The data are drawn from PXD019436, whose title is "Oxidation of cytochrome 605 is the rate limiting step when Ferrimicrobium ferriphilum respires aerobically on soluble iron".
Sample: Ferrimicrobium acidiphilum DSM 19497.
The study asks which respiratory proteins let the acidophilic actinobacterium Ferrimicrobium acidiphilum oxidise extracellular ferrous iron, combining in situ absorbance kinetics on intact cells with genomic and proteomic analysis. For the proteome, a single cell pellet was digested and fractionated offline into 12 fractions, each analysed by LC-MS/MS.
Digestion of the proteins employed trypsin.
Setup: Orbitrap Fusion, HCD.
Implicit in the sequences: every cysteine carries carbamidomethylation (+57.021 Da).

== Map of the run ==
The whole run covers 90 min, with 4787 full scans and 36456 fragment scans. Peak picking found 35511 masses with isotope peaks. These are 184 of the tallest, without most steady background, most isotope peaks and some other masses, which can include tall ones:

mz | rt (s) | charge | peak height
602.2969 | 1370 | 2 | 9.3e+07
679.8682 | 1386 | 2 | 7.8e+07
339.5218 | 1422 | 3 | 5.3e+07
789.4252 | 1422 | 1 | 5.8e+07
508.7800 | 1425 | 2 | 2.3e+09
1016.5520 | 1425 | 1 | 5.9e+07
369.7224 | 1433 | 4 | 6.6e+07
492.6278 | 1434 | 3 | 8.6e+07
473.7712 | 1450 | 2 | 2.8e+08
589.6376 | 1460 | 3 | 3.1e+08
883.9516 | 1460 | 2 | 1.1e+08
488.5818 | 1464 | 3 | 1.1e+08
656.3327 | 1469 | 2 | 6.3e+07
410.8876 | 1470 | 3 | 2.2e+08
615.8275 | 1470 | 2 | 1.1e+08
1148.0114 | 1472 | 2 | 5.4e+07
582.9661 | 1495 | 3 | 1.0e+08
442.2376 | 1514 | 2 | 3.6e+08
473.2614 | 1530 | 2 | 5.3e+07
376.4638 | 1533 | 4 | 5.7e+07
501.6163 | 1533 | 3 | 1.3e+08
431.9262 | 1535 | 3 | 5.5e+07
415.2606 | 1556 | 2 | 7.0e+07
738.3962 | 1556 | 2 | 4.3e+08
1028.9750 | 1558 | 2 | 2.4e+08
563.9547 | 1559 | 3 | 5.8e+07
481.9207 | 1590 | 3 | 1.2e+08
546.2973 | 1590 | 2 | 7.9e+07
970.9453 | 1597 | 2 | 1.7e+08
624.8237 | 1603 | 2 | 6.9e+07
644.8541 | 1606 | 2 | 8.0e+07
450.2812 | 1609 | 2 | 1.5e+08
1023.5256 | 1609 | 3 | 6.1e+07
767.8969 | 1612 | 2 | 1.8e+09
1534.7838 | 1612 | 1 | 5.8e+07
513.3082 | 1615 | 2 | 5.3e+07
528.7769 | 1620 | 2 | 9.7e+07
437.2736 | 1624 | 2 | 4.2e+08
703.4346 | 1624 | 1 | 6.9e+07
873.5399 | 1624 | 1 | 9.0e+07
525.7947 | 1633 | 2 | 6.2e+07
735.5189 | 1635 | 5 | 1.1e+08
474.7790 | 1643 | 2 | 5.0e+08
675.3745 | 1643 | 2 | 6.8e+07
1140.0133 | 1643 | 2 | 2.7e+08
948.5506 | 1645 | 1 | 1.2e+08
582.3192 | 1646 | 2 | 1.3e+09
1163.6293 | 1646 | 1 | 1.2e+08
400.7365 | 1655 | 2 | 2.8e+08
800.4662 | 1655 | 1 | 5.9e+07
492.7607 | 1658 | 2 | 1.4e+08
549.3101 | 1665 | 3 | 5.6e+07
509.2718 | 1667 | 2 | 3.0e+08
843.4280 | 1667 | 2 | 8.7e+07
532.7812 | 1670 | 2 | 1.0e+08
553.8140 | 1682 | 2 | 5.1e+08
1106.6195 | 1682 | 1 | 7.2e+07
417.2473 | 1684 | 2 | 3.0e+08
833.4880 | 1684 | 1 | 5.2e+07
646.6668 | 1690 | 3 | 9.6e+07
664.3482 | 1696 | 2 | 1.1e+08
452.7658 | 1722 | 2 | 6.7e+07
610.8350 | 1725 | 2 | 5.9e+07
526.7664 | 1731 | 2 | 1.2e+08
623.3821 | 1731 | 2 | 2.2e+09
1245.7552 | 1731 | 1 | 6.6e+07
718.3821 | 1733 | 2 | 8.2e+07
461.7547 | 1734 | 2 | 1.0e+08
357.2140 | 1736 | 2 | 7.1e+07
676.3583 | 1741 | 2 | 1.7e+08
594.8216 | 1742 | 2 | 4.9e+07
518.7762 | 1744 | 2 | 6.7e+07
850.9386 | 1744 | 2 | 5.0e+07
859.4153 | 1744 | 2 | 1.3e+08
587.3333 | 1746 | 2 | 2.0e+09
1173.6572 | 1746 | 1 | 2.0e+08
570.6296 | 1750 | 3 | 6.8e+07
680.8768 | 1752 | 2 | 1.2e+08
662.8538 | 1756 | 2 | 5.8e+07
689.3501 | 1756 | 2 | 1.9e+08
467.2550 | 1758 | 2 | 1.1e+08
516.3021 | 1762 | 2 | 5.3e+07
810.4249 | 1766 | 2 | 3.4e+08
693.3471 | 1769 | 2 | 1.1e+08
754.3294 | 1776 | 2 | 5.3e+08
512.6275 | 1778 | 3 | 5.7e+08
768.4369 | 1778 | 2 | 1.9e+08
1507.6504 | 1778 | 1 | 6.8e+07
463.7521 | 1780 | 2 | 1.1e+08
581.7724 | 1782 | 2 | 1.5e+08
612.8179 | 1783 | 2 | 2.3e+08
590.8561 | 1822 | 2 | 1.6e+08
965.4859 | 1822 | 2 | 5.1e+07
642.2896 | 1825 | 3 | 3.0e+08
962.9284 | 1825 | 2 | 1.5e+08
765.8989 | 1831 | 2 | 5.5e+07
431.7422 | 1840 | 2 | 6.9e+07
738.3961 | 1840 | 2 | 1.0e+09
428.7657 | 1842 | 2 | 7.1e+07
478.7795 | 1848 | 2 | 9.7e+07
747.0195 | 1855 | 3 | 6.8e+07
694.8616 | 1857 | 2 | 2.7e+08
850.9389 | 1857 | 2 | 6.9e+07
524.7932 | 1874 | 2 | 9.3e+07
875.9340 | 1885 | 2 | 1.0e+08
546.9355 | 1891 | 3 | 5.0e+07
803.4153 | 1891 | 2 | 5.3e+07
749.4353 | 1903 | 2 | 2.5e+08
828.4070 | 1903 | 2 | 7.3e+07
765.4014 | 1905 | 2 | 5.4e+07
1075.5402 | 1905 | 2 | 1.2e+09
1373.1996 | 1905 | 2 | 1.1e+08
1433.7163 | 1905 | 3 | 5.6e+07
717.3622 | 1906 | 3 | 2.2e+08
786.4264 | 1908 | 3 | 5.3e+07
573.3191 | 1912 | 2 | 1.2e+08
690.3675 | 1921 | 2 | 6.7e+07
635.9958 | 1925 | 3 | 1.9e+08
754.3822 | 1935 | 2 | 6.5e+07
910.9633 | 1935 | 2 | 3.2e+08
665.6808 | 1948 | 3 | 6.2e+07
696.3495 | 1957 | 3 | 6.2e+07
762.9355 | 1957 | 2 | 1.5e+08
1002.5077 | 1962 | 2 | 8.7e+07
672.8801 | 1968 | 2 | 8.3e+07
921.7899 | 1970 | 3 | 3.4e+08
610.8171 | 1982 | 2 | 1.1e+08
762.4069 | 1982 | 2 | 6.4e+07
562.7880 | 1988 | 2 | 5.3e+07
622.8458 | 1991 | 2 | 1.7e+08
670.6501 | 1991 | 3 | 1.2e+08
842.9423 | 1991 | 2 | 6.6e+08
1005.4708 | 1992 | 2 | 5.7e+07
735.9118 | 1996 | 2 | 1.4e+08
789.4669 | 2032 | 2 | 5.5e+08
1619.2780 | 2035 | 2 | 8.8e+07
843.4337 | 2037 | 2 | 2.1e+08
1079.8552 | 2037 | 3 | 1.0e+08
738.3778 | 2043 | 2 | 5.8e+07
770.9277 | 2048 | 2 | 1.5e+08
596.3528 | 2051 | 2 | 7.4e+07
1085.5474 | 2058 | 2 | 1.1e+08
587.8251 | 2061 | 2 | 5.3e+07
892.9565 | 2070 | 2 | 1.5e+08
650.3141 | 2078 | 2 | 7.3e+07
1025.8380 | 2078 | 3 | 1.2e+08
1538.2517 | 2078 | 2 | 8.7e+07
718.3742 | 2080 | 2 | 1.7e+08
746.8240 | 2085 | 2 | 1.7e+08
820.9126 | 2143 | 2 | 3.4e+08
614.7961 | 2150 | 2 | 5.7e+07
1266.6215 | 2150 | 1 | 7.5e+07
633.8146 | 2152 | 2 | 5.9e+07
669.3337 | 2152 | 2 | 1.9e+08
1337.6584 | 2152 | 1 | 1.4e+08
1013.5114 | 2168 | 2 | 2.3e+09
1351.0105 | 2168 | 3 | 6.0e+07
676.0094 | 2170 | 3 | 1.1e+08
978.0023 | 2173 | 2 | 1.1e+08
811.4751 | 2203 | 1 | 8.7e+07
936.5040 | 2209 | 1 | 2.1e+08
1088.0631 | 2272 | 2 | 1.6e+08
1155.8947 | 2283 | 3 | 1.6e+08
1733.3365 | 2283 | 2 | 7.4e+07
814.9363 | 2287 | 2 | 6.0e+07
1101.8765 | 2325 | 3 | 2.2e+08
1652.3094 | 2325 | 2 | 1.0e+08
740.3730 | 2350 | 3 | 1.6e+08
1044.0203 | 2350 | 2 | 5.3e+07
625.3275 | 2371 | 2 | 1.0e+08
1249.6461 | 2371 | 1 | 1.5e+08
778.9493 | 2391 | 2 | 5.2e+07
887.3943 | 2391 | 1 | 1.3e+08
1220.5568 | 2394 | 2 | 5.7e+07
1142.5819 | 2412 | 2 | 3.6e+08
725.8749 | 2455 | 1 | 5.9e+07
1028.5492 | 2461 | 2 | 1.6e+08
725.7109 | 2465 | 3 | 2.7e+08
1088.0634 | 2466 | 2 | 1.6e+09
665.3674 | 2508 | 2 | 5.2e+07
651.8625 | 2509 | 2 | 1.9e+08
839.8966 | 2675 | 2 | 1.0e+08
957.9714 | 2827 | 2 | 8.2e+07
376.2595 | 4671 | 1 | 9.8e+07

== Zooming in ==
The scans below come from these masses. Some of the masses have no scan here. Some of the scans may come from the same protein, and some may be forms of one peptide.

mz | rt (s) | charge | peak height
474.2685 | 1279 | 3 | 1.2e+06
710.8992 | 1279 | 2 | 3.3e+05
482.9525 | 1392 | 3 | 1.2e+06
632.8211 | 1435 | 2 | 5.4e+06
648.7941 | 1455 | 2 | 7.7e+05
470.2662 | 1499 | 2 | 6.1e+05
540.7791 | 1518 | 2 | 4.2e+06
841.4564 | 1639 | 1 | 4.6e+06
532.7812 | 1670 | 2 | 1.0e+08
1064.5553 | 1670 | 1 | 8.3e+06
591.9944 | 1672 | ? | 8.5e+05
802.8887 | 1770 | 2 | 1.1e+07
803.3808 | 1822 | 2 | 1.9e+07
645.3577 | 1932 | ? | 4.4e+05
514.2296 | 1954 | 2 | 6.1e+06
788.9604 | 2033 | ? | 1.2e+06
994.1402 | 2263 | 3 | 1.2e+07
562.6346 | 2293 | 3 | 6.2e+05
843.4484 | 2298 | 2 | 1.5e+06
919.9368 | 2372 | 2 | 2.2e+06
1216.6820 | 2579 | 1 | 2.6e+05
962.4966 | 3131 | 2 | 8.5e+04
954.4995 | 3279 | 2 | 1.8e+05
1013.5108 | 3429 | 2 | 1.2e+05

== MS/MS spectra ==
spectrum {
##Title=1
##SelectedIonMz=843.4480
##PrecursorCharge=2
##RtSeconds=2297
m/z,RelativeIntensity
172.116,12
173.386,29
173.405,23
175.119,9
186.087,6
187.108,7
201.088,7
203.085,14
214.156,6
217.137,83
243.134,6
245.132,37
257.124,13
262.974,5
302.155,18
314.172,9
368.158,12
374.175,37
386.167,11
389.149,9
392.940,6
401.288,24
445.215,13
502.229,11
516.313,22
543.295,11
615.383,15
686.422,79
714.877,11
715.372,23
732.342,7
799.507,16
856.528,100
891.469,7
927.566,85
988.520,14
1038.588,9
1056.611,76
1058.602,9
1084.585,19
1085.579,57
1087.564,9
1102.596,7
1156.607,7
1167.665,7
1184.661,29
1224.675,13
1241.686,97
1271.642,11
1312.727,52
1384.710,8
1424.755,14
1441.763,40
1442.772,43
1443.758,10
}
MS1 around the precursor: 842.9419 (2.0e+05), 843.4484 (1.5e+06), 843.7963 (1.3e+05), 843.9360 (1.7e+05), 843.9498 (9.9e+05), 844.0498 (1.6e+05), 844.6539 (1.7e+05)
Likeliest peptide: MIEAGQEAGIAVDLLR
ID confidence: 99%
From: Peptidase family S51 (FEAC_03660, A0A0D8FXJ7)
Peak assignments: 175.119 is y1; 186.087 is internal-GQ; 201.088 is internal-EA; 217.137 is a2; 243.134 is internal-IE; 245.132 is b2; 257.124 is internal-AGQ; 314.172 is internal-IEA; 374.175 is b3; 386.167 is internal-EAGQ; 401.288 is y3; 445.215 is b4; 502.229 is b5; 516.313 is y4; 615.383 is y5; 686.422 is y6; 799.507 is y7; 856.528 is y8; 927.566 is y9; 1038.588 is y10-18; 1056.611 is y10; 1184.661 is y11; 1224.675 is y12-17; 1241.686 is y12; 1312.727 is y13; 1424.755 is y14-17; 1441.763 is y14; 1442.772 is y14+i

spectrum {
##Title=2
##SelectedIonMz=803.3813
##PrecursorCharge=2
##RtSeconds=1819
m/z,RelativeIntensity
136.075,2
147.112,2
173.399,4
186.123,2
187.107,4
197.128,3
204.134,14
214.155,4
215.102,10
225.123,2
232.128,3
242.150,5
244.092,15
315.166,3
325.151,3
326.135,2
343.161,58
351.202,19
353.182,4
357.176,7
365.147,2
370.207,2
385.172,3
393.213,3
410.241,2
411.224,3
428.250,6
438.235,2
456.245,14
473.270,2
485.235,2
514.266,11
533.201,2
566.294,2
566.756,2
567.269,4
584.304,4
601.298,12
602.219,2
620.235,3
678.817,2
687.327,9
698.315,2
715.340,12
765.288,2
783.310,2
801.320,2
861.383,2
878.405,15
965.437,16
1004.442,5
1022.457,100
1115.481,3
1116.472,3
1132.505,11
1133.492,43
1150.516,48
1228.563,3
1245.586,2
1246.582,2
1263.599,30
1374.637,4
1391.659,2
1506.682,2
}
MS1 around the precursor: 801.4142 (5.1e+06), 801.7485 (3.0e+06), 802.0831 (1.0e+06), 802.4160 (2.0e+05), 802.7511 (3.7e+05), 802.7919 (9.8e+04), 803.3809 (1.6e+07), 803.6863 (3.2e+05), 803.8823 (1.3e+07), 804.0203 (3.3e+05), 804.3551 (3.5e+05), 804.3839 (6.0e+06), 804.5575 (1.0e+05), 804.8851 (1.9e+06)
Likeliest peptide: VN(+0.98)QLQGSYNSYFGK
ID confidence: 98%
From: Penicillin-binding protein PbpB (pbpB1, A0A0D8FXR8)
Peak assignments: 136.075 is imm(Y); 147.112 is y1; 186.123 is y2-18; 187.107 is a2; 204.134 is y2; 214.155 is internal-QL-28; 215.102 is b2; 242.150 is internal-QL; 244.092 is internal-N(+0.98)Q; 315.166 is a3; 325.151 is b3-18; 326.135 is b3-17; 343.161 is b3; 351.202 is y3; 357.176 is internal-N(+0.98)QL; 365.147 is internal-SYN; 370.207 is internal-QLQ; 428.250 is a4; 438.235 is b4-18; 456.245 is b4; 485.235 is internal-N(+0.98)QLQ; 514.266 is y4; 566.294 is b5-18; 566.756 is y10-18^2; 584.304 is b5; 601.298 is y5; 687.327 is y12-18^2; 698.315 is y6-17; 715.340 is y6; 861.383 is y7-17; 878.405 is y7; 965.437 is y8; 1004.442 is y9-18; 1022.457 is y9; 1132.505 is y10-18; 1133.492 is y10-17; 1150.516 is y10; 1245.586 is y11-18; 1246.582 is y11-17; 1263.599 is y11; 1374.637 is y12-17; 1391.659 is y12; 1506.682 is y13

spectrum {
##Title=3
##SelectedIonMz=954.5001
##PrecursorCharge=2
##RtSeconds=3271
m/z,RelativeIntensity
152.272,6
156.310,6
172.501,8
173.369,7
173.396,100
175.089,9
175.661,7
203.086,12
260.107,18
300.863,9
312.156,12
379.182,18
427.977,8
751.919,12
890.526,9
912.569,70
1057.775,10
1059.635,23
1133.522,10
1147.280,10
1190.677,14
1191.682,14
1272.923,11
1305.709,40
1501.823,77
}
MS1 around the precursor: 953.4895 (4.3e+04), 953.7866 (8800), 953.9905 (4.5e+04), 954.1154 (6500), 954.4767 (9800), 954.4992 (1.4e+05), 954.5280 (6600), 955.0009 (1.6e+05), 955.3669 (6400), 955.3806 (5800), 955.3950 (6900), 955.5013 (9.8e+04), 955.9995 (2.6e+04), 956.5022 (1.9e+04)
Likeliest peptide: AMGFPVDMFPVLFAIPR
ID confidence: 90%
From: Citrate synthase (aarA, A0A0D8FWD8)
Peak assignments: 175.089 is a2; 203.086 is b2; 260.107 is b3; 312.156 is internal-PVD; 912.569 is y8; 1059.635 is y9; 1190.677 is y10; 1191.682 is y10+i; 1305.709 is y11; 1501.823 is y13

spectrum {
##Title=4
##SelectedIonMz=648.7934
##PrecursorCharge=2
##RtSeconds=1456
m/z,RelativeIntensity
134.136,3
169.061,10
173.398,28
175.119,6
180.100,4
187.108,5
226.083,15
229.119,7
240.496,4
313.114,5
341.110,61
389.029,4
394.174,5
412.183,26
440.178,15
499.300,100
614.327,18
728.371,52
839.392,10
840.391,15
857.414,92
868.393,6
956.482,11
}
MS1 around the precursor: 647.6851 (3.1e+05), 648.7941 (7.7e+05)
Likeliest peptide: AN(-17.03)GDVENDPNLR
ID confidence: 75%
Other candidates: none of these (prob. 25%)
From: Citramalate synthase (leuA2, A0A0D8FW24), if the peptide is right
Peak assignments: 169.061 is b2; 175.119 is y1; 226.083 is b3; 229.119 is internal-VE; 313.114 is a4; 341.110 is b4; 412.183 is a5; 440.178 is b5; 499.300 is y4; 614.327 is y5; 728.371 is y6; 840.391 is y7-17; 857.414 is y7; 956.482 is y8

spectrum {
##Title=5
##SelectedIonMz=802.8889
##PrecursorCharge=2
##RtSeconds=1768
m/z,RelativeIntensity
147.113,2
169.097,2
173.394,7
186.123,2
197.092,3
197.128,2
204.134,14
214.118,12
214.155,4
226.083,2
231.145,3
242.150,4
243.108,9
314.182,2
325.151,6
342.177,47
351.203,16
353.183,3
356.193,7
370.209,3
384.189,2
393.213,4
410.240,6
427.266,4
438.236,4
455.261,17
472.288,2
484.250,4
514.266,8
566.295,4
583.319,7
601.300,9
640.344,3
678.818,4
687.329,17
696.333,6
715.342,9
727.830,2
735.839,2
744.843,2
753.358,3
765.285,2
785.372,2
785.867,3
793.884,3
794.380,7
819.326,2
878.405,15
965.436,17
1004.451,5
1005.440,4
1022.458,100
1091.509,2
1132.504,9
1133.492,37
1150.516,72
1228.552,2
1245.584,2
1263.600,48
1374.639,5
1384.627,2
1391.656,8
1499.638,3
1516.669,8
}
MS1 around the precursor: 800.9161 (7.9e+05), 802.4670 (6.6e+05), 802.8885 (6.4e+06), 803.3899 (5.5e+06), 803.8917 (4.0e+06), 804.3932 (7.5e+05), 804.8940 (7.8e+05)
Compared with scan 2, this peptide measures about 0.98 Da lighter. The peaks in common include scan 2's y5, y6, y7, y8, y9, y10, y11 and y12. Moved by the same mass: that scan's b2 to 214.118, b3 to 342.177, b4 to 455.261, b5 to 583.319.
Likeliest peptide: VNQLQGSYNSYFGK
ID confidence: 99%
From: Penicillin-binding protein PbpB (pbpB1, A0A0D8FXR8)
Peak assignments: 147.113 is y1; 186.123 is a2; 197.092 is b2-17; 204.134 is y2; 214.118 is b2; 214.155 is internal-QL-28; 242.150 is internal-QL; 243.108 is internal-NQ; 314.182 is a3; 325.151 is b3-17; 342.177 is b3; 351.203 is y3; 356.193 is internal-NQL; 370.209 is internal-QLQ; 427.266 is a4; 438.236 is b4-17; 455.261 is b4; 484.250 is internal-NQLQ; 514.266 is y4; 566.295 is b5-17; 583.319 is b5; 601.300 is y5; 640.344 is b6; 687.329 is y12-18^2; 696.333 is y12^2; 715.342 is y6; 744.843 is y13-17^2; 753.358 is y13^2; 793.884 is prec-18^2; 794.380 is prec-17^2; 878.405 is y7; 965.436 is y8; 1004.451 is y9-18; 1005.440 is y9-17; 1022.458 is y9; 1091.509 is b10; 1132.504 is y10-18; 1133.492 is y10-17; 1150.516 is y10; 1245.584 is y11-18; 1263.600 is y11; 1374.639 is y12-17; 1384.627 is b12-17; 1391.656 is y12

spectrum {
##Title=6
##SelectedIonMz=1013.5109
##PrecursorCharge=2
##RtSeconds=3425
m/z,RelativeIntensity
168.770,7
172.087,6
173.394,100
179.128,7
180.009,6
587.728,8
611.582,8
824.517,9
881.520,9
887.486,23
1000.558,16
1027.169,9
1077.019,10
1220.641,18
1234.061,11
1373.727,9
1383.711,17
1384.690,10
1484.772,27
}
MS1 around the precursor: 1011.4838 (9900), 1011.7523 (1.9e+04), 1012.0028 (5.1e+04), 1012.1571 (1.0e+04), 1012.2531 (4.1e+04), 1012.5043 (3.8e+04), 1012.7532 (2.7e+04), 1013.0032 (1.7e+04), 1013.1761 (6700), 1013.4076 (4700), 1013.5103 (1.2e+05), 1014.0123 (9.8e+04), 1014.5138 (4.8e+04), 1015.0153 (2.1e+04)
Likeliest peptide: no reliable match

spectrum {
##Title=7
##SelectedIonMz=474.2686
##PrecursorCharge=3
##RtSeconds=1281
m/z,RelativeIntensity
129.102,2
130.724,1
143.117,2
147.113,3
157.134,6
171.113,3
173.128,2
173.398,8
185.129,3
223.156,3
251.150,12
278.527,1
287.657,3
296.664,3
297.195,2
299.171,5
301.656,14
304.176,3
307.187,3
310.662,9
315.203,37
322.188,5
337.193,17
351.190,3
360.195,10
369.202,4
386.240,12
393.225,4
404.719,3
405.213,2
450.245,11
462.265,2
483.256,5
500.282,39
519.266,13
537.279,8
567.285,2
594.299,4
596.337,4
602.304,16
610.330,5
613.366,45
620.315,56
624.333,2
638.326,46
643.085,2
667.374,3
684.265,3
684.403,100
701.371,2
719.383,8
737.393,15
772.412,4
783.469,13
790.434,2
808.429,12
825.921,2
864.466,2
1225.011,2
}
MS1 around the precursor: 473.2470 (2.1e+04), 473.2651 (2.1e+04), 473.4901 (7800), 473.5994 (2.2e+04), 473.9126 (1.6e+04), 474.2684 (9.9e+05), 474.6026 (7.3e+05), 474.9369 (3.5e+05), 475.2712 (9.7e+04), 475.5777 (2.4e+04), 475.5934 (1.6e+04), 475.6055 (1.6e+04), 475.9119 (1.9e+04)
Likeliest peptide: HLAAGSTVALNAPAK
ID confidence: 99%
From: Penicillin-binding protein PbpB (pbpB1, A0A0D8FXR8)
Peak assignments: 129.102 is y1-18; 143.117 is internal-VA-28; 147.113 is y1; 157.134 is internal-LA-28; 171.113 is internal-VA; 185.129 is internal-LA; 223.156 is a2; 251.150 is b2; 299.171 is internal-ALN; 304.176 is b3-18; 307.187 is y6^2; 310.662 is b7-18^2; 315.203 is y3; 322.188 is b3; 360.195 is b8-18^2; 369.202 is b8^2; 386.240 is y4; 393.225 is b4; 404.719 is b9^2; 450.245 is b5; 483.256 is y5-17; 500.282 is y5; 519.266 is b6-18; 537.279 is b6; 596.337 is y6-17; 610.330 is a7; 613.366 is y6; 620.315 is b7-18; 638.326 is b7; 667.374 is y7-17; 684.403 is y7; 719.383 is b8-18; 737.393 is b8; 783.469 is y8; 808.429 is b9

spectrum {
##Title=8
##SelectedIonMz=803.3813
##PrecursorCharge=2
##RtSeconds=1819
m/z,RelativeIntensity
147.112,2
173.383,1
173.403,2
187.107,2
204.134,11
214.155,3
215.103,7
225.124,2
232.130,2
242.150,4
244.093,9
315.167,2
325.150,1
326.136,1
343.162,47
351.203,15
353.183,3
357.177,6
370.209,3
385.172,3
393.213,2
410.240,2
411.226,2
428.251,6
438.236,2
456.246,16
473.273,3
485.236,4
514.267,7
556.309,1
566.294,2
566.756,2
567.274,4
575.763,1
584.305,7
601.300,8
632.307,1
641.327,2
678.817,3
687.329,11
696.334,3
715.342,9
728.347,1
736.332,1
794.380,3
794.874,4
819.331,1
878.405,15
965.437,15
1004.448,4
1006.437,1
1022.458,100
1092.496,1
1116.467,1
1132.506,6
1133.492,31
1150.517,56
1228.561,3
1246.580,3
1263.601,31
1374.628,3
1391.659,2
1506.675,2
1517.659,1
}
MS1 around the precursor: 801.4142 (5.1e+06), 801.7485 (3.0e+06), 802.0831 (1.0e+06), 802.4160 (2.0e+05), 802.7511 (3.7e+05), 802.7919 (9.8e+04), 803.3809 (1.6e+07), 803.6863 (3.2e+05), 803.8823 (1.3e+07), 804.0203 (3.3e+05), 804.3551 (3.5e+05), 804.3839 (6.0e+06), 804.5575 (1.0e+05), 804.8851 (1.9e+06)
The same precursor as scan 2 and at about the same time. The peaks in common include that scan's y6, y7, y8, y9, y10, y11, y12 and y13.
Likeliest peptide: VN(+0.98)QLQGSYNSYFGK
ID confidence: 98%
From: Penicillin-binding protein PbpB (pbpB1, A0A0D8FXR8)
Peak assignments: 147.112 is y1; 187.107 is a2; 204.134 is y2; 214.155 is internal-QL-28; 215.103 is b2; 242.150 is internal-QL; 244.093 is internal-N(+0.98)Q; 315.167 is a3; 325.150 is b3-18; 326.136 is b3-17; 343.162 is b3; 351.203 is y3; 357.177 is internal-N(+0.98)QL; 370.209 is internal-QLQ; 428.251 is a4; 438.236 is b4-18; 456.246 is b4; 485.236 is internal-N(+0.98)QLQ; 514.267 is y4; 556.309 is a5; 566.294 is b5-18; 566.756 is y10-18^2; 567.274 is b5-17; 575.763 is y10^2; 584.305 is b5; 601.300 is y5; 632.307 is y11^2; 641.327 is b6; 687.329 is y12-18^2; 696.334 is y12^2; 715.342 is y6; 794.380 is prec-18^2; 794.874 is prec-17^2; 878.405 is y7; 965.437 is y8; 1004.448 is y9-18; 1022.458 is y9; 1092.496 is b10; 1132.506 is y10-18; 1133.492 is y10-17; 1150.517 is y10; 1246.580 is y11-17; 1263.601 is y11; 1374.628 is y12-17; 1391.659 is y12; 1506.675 is y13

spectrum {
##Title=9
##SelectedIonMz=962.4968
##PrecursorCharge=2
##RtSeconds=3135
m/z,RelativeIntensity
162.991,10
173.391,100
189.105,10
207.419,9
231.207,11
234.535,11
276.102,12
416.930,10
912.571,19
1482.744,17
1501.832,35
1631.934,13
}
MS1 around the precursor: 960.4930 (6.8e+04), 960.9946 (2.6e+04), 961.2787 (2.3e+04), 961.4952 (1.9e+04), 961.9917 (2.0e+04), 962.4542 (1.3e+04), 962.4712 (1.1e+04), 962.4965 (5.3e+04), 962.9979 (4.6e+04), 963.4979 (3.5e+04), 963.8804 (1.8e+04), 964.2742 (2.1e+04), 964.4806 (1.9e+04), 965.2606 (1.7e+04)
Relative to scan 3, the neutral mass is about 15.99 Da heavier. The peaks in common include that scan's y8 and y13. Shifted by that mass: scan 3's b3 to 276.102.
Likeliest peptide: AM(+15.99)GFPVDMFPVLFAIPR
ID confidence: 60%
Other candidates: none of these (prob. 40%)
From: Citrate synthase (aarA, A0A0D8FWD8), if the peptide is right
Peak assignments: 276.102 is b3; 912.571 is y8; 1501.832 is y13

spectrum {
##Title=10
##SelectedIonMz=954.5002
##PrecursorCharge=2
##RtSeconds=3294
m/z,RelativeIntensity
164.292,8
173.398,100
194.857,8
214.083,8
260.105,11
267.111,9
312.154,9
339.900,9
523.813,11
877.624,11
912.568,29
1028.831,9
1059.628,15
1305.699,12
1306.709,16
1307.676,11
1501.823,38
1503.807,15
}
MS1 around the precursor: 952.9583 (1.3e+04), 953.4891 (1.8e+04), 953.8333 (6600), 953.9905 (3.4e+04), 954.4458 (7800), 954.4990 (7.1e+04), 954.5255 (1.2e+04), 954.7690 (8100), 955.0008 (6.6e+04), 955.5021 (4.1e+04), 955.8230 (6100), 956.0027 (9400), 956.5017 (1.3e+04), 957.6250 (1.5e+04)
The same precursor as scan 3 and at about the same time. Recurring here: that scan's b3, y8, y9, y11 and y13.
Likeliest peptide: AMGFPVDMFPVLFAIPR
ID confidence: 90%
From: Citrate synthase (aarA, A0A0D8FWD8)
Peak assignments: 260.105 is b3; 312.154 is internal-PVD; 912.568 is y8; 1059.628 is y9; 1305.699 is y11; 1306.709 is y11+i; 1501.823 is y13

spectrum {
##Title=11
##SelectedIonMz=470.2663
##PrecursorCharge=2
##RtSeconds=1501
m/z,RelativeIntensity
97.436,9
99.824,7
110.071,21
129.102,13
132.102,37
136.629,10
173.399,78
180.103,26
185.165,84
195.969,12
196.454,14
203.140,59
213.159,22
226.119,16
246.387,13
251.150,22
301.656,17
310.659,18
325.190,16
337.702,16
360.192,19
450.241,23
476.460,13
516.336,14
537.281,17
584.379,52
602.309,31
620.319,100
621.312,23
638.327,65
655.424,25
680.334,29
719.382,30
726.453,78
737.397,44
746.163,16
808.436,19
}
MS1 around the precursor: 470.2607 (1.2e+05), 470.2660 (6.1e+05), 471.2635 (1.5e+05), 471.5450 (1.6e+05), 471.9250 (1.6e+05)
Relative to scan 7, this peptide measures about 481.27 Da lighter. The peaks in common include that scan's b2, b5, b6, b7, b8 and b9. Moved by the same mass: that scan's y6 to 132.102 (y1 here), y7 to 203.140 (y2 here).
Likeliest peptide: HLAAGSTVAL
ID confidence: 99%
From: Penicillin-binding protein PbpB (pbpB1, A0A0D8FXR8)
Peak assignments: 110.071 is imm(H); 132.102 is y1; 203.140 is y2; 251.150 is b2; 310.659 is b7-18^2; 360.192 is b8-18^2; 450.241 is b5; 537.281 is b6; 620.319 is b7-18; 638.327 is b7; 719.382 is b8-18; 737.397 is b8; 808.436 is b9

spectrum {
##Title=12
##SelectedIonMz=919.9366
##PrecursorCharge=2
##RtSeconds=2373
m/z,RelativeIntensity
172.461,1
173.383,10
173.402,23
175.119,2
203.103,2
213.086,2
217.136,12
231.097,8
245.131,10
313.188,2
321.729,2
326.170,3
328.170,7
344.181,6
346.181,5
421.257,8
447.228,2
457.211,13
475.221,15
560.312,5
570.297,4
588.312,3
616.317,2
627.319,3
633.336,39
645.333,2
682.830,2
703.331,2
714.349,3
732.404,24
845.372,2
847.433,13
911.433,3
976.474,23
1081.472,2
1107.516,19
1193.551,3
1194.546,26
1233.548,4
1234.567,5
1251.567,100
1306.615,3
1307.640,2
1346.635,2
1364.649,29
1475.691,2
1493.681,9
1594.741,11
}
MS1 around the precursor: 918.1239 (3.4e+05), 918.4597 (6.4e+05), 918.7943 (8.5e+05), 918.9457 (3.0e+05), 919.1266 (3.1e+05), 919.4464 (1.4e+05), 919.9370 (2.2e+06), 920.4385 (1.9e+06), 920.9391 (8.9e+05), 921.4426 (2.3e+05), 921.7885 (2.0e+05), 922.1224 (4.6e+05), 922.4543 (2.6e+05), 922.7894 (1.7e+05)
Likeliest peptide: MLTEIGSMEN(+0.98)VPDFVR
ID confidence: 99%
From: Citrate synthase (aarA, A0A0D8FWD8)
Peak assignments: 175.119 is y1; 203.103 is internal-TE-28; 213.086 is internal-PD; 217.136 is a2; 231.097 is internal-TE; 245.131 is b2; 326.170 is internal-LTE-18; 328.170 is b3-18; 344.181 is internal-LTE; 346.181 is b3; 421.257 is y3; 447.228 is a4; 457.211 is b4-18; 475.221 is b4; 560.312 is a5; 570.297 is b5-18; 588.312 is b5; 616.317 is y5-17; 627.319 is b6-18; 633.336 is y5; 645.333 is b6; 682.830 is y12^2; 714.349 is b7-18; 732.404 is y6; 847.433 is y7; 911.433 is prec-17^2; 976.474 is y8; 1107.516 is y9; 1194.546 is y10; 1233.548 is y11-18; 1251.567 is y11; 1346.635 is y12-18; 1364.649 is y12; 1475.691 is y13-18; 1493.681 is y13; 1594.741 is y14

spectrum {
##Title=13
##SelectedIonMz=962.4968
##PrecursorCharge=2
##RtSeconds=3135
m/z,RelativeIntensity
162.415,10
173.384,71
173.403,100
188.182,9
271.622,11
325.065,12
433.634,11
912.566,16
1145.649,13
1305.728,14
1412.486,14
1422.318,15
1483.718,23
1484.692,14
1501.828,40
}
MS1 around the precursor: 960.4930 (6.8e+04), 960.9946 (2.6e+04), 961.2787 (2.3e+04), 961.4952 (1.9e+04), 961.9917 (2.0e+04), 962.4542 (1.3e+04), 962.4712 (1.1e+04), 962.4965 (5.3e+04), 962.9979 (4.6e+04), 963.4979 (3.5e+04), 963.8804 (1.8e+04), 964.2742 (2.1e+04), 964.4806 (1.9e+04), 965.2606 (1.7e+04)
Relative to scan 10, the neutral mass is about 15.99 Da heavier. The peaks in common include that scan's y8, y11 and y13.
Likeliest peptide: AM(+15.99)GFPVDMFPVLFAIPR
ID confidence: 55%
Other candidates: none of these (prob. 45%)
From: Citrate synthase (aarA, A0A0D8FWD8), if the peptide is right
Peak assignments: 912.566 is y8; 1305.728 is y11; 1501.828 is y13

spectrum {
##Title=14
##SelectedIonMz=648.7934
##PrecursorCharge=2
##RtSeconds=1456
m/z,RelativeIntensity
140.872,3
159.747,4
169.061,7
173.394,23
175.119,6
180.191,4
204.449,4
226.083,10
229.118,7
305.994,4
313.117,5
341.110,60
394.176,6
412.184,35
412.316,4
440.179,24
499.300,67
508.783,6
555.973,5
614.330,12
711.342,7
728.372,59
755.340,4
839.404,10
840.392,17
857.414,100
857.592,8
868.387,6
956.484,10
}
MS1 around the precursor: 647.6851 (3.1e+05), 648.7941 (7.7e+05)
Likeliest peptide: AN(-17.03)GDVENDPNLR
ID confidence: 75%
Other candidates: none of these (prob. 25%)
From: Citramalate synthase (leuA2, A0A0D8FW24), if the peptide is right
Peak assignments: 169.061 is b2; 175.119 is y1; 226.083 is b3; 229.118 is internal-VE; 313.117 is a4; 341.110 is b4; 412.184 is a5; 440.179 is b5; 499.300 is y4; 614.330 is y5; 711.342 is y6-17; 728.372 is y6; 839.404 is y7-18; 840.392 is y7-17; 857.414 is y7; 956.484 is y8

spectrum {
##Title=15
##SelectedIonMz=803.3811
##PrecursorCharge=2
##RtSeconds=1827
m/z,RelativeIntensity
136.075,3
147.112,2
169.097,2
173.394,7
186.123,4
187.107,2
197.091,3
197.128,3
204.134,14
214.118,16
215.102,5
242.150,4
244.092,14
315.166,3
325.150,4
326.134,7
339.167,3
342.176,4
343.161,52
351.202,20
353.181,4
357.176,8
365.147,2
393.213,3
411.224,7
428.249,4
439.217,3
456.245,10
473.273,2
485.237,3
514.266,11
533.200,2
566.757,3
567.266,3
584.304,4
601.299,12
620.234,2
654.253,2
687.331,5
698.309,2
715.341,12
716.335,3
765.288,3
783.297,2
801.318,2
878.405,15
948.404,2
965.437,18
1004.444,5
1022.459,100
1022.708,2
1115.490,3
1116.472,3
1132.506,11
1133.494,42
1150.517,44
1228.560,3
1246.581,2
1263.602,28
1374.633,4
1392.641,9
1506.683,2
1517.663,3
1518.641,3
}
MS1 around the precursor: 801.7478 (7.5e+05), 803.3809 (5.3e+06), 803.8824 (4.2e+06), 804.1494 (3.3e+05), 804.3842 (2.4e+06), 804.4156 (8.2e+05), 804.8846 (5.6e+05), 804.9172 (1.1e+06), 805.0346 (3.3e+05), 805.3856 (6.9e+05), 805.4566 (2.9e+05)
The same precursor as scan 2 and at about the same time. A modification may sit on another residue here, which would move the fragments between the two sites. The peaks in common include scan 2's y5, y6, y7, y8, y9, y10, y11 and y13.
Likeliest peptide: VNQ(+0.98)LQGSYNSYFGK
ID confidence: 95%
From: Penicillin-binding protein PbpB (pbpB1, A0A0D8FXR8)
Peak assignments: 136.075 is imm(Y); 147.112 is y1; 186.123 is a2; 187.107 is y2-17; 197.091 is b2-17; 204.134 is y2; 214.118 is b2; 242.150 is internal-LQ; 244.092 is internal-NQ(+0.98); 315.166 is a3; 325.150 is b3-18; 326.134 is b3-17; 343.161 is b3; 351.202 is y3; 357.176 is internal-NQ(+0.98)L; 365.147 is internal-SYN; 428.249 is a4; 439.217 is b4-17; 456.245 is b4; 485.237 is internal-NQ(+0.98)LQ; 514.266 is y4; 566.757 is y10-18^2; 584.304 is b5; 601.299 is y5; 698.309 is y6-17; 715.341 is y6; 878.405 is y7; 948.404 is y8-17; 965.437 is y8; 1004.444 is y9-18; 1022.459 is y9; 1132.506 is y10-18; 1133.494 is y10-17; 1150.517 is y10; 1246.581 is y11-17; 1263.602 is y11; 1374.633 is y12-18; 1392.641 is y12; 1506.683 is y13

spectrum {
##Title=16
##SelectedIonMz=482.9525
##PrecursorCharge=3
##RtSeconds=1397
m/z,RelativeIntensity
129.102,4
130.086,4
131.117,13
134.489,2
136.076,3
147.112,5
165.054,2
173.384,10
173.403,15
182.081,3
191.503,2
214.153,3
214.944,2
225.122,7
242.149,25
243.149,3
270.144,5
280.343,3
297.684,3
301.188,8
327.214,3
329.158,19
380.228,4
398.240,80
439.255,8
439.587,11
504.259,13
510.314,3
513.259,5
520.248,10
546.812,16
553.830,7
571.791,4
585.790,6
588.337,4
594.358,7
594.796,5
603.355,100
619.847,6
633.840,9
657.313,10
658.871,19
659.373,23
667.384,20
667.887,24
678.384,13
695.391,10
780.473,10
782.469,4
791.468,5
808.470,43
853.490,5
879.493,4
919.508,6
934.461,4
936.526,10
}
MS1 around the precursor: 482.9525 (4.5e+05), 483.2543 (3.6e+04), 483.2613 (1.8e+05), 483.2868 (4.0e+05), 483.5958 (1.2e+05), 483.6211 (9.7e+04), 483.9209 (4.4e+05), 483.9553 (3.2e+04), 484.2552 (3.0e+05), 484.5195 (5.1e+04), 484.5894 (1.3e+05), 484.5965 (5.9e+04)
Likeliest peptide: LQLGRPSTPVPPGK
ID confidence: 99%
From: DUF5666 domain-containing protein (FEAC_11710, A0A0D8FUU3)
Peak assignments: 129.102 is y1-18; 130.086 is y1-17; 147.112 is y1; 214.153 is a2; 225.122 is b2-17; 242.149 is b2; 297.684 is y6^2; 301.188 is y3; 327.214 is internal-LGR; 380.228 is y4-18; 398.240 is y4; 546.812 is y11^2; 594.358 is y6; 603.355 is y12^2; 658.871 is y13-17^2; 659.373 is y13-17^2+i; 667.384 is y13^2; 667.887 is y13^2+i; 678.384 is y7-17; 853.490 is b8; 879.493 is y9

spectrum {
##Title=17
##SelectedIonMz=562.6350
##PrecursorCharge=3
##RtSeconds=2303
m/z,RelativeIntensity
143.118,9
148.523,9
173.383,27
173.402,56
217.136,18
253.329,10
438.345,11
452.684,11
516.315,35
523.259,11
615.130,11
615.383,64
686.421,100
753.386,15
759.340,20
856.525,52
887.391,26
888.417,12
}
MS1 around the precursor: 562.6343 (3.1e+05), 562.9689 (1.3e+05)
The same neutral mass as scan 1, in a different charge state and at about the same time. Shared peaks include that scan's y4, y5, y6 and y8.
Likeliest peptide: MIEAGQEAGIAVDLLR
ID confidence: 90%
From: Peptidase family S51 (FEAC_03660, A0A0D8FXJ7)
Peak assignments: 217.136 is a2; 516.315 is y4; 615.383 is y5; 686.421 is y6; 759.340 is b7; 856.525 is y8; 887.391 is b9

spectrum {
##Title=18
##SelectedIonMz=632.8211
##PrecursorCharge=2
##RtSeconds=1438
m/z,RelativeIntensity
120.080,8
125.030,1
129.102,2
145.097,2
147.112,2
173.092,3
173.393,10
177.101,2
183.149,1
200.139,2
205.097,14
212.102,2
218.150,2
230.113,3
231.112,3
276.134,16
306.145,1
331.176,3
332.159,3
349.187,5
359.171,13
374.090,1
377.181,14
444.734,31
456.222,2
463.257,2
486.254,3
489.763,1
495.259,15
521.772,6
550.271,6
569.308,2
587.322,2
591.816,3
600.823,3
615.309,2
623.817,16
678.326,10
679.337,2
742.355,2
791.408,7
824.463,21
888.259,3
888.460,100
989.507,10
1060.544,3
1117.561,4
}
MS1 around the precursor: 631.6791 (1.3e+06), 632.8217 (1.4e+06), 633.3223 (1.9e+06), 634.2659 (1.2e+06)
Likeliest peptide: FGATPIQNM(+15.99)AAK
ID confidence: 99%
From: Penicillin-binding protein PbpB (pbpB1, A0A0D8FXR8)
Peak assignments: 120.080 is imm(F); 129.102 is y1-18; 145.097 is internal-AT-28; 147.112 is y1; 173.092 is internal-AT; 177.101 is a2; 200.139 is y2-18; 205.097 is b2; 212.102 is internal-GAT-18; 218.150 is y2; 230.113 is internal-GAT; 276.134 is b3; 349.187 is a4; 359.171 is b4-18; 377.181 is b4; 444.734 is y8^2; 456.222 is b5-18; 463.257 is y9-64^2; 486.254 is y9-18^2; 495.259 is y9^2; 521.772 is y10-18^2; 569.308 is b6-18; 587.322 is b6; 600.823 is prec-64^2; 623.817 is prec-18^2; 678.326 is y6; 791.408 is y7; 824.463 is y8-64; 888.460 is y8; 989.507 is y9; 1060.544 is y10; 1117.561 is y11

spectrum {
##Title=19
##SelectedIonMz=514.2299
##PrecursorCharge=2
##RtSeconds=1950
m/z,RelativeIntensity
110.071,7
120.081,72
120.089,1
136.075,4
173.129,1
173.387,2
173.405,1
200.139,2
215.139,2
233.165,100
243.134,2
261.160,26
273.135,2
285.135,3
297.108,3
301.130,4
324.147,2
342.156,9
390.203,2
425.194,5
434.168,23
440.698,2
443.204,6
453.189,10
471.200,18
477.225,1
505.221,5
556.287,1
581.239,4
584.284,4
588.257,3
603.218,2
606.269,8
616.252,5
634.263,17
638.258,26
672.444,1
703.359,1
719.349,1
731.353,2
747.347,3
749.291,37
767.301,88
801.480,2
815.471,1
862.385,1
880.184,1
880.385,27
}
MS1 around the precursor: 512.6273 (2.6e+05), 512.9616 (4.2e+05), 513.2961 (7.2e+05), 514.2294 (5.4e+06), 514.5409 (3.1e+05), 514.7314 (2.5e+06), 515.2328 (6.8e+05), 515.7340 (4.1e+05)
Likeliest peptide: FLEGFHYD
ID confidence: 99%
From: Citrate synthase (aarA, A0A0D8FWD8)
Peak assignments: 110.071 is imm(H); 120.081 is imm(F); 136.075 is imm(Y); 215.139 is internal-LE-28; 233.165 is a2; 243.134 is internal-LE; 261.160 is b2; 273.135 is internal-HY-28; 285.135 is internal-FH; 297.108 is y2; 301.130 is internal-HY; 342.156 is internal-GFH; 390.203 is b3; 434.168 is y3; 440.698 is y7^2; 471.200 is internal-EGFH; 505.221 is prec-18^2; 581.239 is y4; 638.258 is y5; 703.359 is a6; 731.353 is b6; 749.291 is y6-18; 767.301 is y6; 880.385 is y7

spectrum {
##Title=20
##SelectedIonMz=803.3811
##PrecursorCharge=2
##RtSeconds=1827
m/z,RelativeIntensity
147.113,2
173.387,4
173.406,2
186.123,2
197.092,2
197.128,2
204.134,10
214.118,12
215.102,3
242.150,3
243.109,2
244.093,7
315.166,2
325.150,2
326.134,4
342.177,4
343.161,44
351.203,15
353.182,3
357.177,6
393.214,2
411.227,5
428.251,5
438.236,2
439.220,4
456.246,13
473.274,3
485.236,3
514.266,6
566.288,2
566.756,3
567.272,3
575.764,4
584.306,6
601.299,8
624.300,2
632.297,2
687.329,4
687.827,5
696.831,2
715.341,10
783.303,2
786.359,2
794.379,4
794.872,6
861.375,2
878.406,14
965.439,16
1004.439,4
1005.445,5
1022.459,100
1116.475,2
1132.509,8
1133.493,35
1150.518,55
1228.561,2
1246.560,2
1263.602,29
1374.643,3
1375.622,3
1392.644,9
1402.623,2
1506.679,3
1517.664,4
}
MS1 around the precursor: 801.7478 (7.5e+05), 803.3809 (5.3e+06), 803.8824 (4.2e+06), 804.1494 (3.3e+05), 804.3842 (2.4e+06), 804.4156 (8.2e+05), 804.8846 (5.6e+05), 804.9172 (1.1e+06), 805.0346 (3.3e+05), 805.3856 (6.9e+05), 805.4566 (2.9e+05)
The same precursor as scan 15 and at about the same time. The peaks in common include that scan's y6, y7, y8, y9, y10, y11, y12 and y13.
Likeliest peptide: VNQ(+0.98)LQGSYNSYFGK
ID confidence: 99%
From: Penicillin-binding protein PbpB (pbpB1, A0A0D8FXR8)
Peak assignments: 147.113 is y1; 186.123 is a2; 197.092 is b2-17; 204.134 is y2; 214.118 is b2; 242.150 is internal-LQ; 244.093 is internal-NQ(+0.98); 315.166 is a3; 325.150 is b3-18; 326.134 is b3-17; 343.161 is b3; 351.203 is y3; 357.177 is internal-NQ(+0.98)L; 428.251 is a4; 438.236 is b4-18; 439.220 is b4-17; 456.246 is b4; 485.236 is internal-NQ(+0.98)LQ; 514.266 is y4; 566.756 is y10-18^2; 567.272 is b5-17; 575.764 is y10^2; 584.306 is b5; 601.299 is y5; 624.300 is b6-17; 687.827 is y12-18^2; 696.831 is y12^2; 715.341 is y6; 794.379 is prec-18^2; 794.872 is prec-17^2; 861.375 is y7-17; 878.406 is y7; 965.439 is y8; 1004.439 is y9-18; 1022.459 is y9; 1132.509 is y10-18; 1133.493 is y10-17; 1150.518 is y10; 1263.602 is y11; 1374.643 is y12-18; 1375.622 is y12-17; 1392.644 is y12; 1402.623 is b12; 1506.679 is y13

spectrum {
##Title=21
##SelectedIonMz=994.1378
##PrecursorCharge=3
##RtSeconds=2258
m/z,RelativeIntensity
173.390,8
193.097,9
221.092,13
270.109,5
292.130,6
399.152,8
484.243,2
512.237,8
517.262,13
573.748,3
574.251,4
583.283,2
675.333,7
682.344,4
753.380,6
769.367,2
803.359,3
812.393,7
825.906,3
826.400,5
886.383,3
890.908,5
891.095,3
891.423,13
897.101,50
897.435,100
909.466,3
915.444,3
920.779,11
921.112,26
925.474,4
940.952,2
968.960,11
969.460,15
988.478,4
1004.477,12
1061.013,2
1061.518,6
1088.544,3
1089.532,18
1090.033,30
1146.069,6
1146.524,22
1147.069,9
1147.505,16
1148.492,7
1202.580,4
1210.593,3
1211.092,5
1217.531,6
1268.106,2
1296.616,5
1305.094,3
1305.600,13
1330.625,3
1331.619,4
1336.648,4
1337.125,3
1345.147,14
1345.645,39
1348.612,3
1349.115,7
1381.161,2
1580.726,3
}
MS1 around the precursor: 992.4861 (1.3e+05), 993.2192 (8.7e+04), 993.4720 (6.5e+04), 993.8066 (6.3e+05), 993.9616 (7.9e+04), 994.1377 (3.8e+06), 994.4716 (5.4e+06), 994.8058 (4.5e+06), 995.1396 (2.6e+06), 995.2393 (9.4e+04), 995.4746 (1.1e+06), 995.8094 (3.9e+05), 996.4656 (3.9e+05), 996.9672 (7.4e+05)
Likeliest peptide: GYAPGDQ(+0.98)IGLAGVEASYQNYLHGTPGSEK
ID confidence: 98%
From: Penicillin-binding protein PbpB (pbpB1, A0A0D8FXR8)
Peak assignments: 193.097 is a2; 221.092 is b2; 270.109 is internal-PGD; 292.130 is b3; 399.152 is internal-PGDQ(+0.98); 512.237 is internal-PGDQ(+0.98)I; 517.262 is y5; 675.333 is y7; 803.359 is b8; 812.393 is y8; 826.400 is y15^2; 890.908 is y16^2; 897.101 is y26^3; 897.435 is y26^3+i; 920.779 is y27^3; 921.112 is y27^3+i; 925.474 is y9; 968.960 is y18^2; 969.460 is y18^2+i; 1004.477 is y19^2; 1061.013 is y20^2; 1061.518 is y20^2+i; 1088.544 is y10; 1089.532 is y21^2; 1090.033 is y21^2+i; 1146.069 is y22^2; 1202.580 is y11; 1210.593 is y23^2; 1211.092 is y23^2+i; 1268.106 is y24^2; 1296.616 is y25^2; 1330.625 is y12; 1331.619 is y12+i; 1336.648 is y26-17^2; 1345.147 is y26^2; 1345.645 is y26^2+i; 1580.726 is y14

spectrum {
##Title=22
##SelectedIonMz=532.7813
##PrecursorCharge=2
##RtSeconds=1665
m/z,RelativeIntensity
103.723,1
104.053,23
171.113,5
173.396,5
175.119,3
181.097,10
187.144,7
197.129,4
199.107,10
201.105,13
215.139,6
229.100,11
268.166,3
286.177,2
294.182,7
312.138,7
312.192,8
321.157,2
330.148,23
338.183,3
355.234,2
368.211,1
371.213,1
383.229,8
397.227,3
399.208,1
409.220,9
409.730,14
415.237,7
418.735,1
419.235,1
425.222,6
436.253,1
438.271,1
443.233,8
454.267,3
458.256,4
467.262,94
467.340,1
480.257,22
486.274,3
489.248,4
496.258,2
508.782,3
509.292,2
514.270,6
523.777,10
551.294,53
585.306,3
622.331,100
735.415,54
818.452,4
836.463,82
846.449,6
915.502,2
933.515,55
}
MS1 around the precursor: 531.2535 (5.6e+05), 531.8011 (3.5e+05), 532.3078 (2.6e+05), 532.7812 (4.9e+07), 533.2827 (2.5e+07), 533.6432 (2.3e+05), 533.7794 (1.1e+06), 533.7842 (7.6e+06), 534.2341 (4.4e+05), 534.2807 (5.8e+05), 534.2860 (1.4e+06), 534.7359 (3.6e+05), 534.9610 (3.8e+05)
Likeliest peptide: MPTLAAAAYR
ID confidence: 99%
From: Citrate synthase (aarA, A0A0D8FWD8)
Peak assignments: 104.053 is imm(M); 171.113 is internal-PT-28; 175.119 is y1; 181.097 is internal-PT-18; 187.144 is internal-TL-28; 197.129 is internal-TL-18; 199.107 is internal-PT; 201.105 is a2; 215.139 is internal-TL; 229.100 is b2; 268.166 is internal-TLA-18; 286.177 is internal-TLA; 294.182 is internal-PTL-18; 312.138 is b3-18; 312.192 is internal-PTL; 321.157 is y2-17; 330.148 is b3; 338.183 is y2; 368.211 is y7^2; 383.229 is internal-PTLA; 409.220 is y3; 409.730 is y8-18^2; 415.237 is a4; 418.735 is y8^2; 425.222 is b4-18; 443.233 is b4; 454.267 is internal-PTLAA; 458.256 is y9-18^2; 467.262 is y9^2; 480.257 is y4; 486.274 is a5; 496.258 is b5-18; 514.270 is b5; 523.777 is prec-18^2; 551.294 is y5; 585.306 is b6; 622.331 is y6; 735.415 is y7; 818.452 is y8-18; 836.463 is y8; 915.502 is y9-18; 933.515 is y9

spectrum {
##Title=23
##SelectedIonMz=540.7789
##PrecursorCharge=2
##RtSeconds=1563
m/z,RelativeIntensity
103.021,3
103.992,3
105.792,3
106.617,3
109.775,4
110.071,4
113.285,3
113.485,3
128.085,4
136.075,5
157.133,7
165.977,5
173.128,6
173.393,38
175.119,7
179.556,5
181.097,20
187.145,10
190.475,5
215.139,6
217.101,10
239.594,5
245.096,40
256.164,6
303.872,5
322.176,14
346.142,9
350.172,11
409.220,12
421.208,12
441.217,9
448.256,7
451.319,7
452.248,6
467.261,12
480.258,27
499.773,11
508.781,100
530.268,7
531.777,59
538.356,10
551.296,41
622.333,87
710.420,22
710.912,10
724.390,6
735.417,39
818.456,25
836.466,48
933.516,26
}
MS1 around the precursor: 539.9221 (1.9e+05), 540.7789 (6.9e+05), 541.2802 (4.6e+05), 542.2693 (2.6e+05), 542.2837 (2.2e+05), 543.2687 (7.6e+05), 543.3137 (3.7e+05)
Relative to scan 22, this peptide measures about 16.00 Da heavier. Recurring here: that scan's y3, y4, y5, y6, y7, y8, y9 and y9^2. Moved by the same mass: scan 22's b2 to 245.096, b3 to 346.142, b5 to 530.268.
Likeliest peptide: M(+15.99)PTLAAAAYR
ID confidence: 99%
From: Citrate synthase (aarA, A0A0D8FWD8)
Peak assignments: 136.075 is imm(Y); 175.119 is y1; 181.097 is b2-64; 187.145 is internal-TL-28; 215.139 is internal-TL; 217.101 is a2; 245.096 is b2; 256.164 is internal-LAA; 346.142 is b3; 409.220 is y3; 441.217 is b4-18; 467.261 is y9^2; 480.258 is y4; 508.781 is prec-64^2; 530.268 is b5; 531.777 is prec-18^2; 551.296 is y5; 622.333 is y6; 735.417 is y7; 818.456 is y8-18; 836.466 is y8; 933.516 is y9

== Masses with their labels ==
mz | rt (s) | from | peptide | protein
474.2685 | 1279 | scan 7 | HLAAGSTVALNAPAK | pbpB1
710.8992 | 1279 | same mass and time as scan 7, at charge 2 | HLAAGSTVALNAPAK | pbpB1
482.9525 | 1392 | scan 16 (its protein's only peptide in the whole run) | LQLGRPSTPVPPGK | DUF5666 domain-containing protein (A0A0D8FUU3) (rests on one peptide)
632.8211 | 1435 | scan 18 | FGATPIQNM(+15.99)AAK | pbpB1
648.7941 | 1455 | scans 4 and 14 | AN(-17.03)GDVENDPNLR (uncertain) | leuA2, if the peptide is right
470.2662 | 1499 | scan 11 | HLAAGSTVAL | pbpB1
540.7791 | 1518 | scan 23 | M(+15.99)PTLAAAAYR | aarA
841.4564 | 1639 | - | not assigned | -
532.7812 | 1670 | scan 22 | MPTLAAAAYR | aarA
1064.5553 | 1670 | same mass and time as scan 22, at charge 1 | MPTLAAAAYR | aarA
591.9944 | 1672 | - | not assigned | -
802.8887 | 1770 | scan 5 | VNQLQGSYNSYFGK | pbpB1
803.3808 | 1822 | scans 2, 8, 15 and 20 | VNQ(+0.98)LQGSYNSYFGK | pbpB1
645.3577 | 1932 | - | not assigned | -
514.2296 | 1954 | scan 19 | FLEGFHYD | aarA
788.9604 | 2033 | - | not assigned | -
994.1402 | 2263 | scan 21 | GYAPGDQ(+0.98)IGLAGVEASYQNYLHGTPGSEK | pbpB1
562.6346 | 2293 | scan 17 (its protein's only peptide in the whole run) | MIEAGQEAGIAVDLLR | Peptidase family S51 (A0A0D8FXJ7) (rests on one peptide)
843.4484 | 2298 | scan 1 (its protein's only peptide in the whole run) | MIEAGQEAGIAVDLLR | Peptidase family S51 (A0A0D8FXJ7) (rests on one peptide)
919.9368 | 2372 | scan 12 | MLTEIGSMEN(+0.98)VPDFVR | aarA
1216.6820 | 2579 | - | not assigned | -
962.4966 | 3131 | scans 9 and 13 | AM(+15.99)GFPVDMFPVLFAIPR (uncertain) | aarA, if the peptide is right
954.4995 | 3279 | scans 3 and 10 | AMGFPVDMFPVLFAIPR | aarA
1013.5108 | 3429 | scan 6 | not assigned | -

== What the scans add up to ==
- Scans 2, 5, 7, 8, 11, 15, 18, 20 and 21: 5 peptides of Penicillin-binding protein PbpB (pbpB1, A0A0D8FXR8). These scans cover residues 186-214, 258-271, 417-428 and 641-655 of its 691 residues.
- Scans 3, 10, 12, 19, 22 and 23: 4 peptides of Citrate synthase (aarA, A0A0D8FWD8). These scans cover residues 119-126, 167-176, 273-288 and 367-383 of its 422 residues. Scans 9 and 13 may belong here too.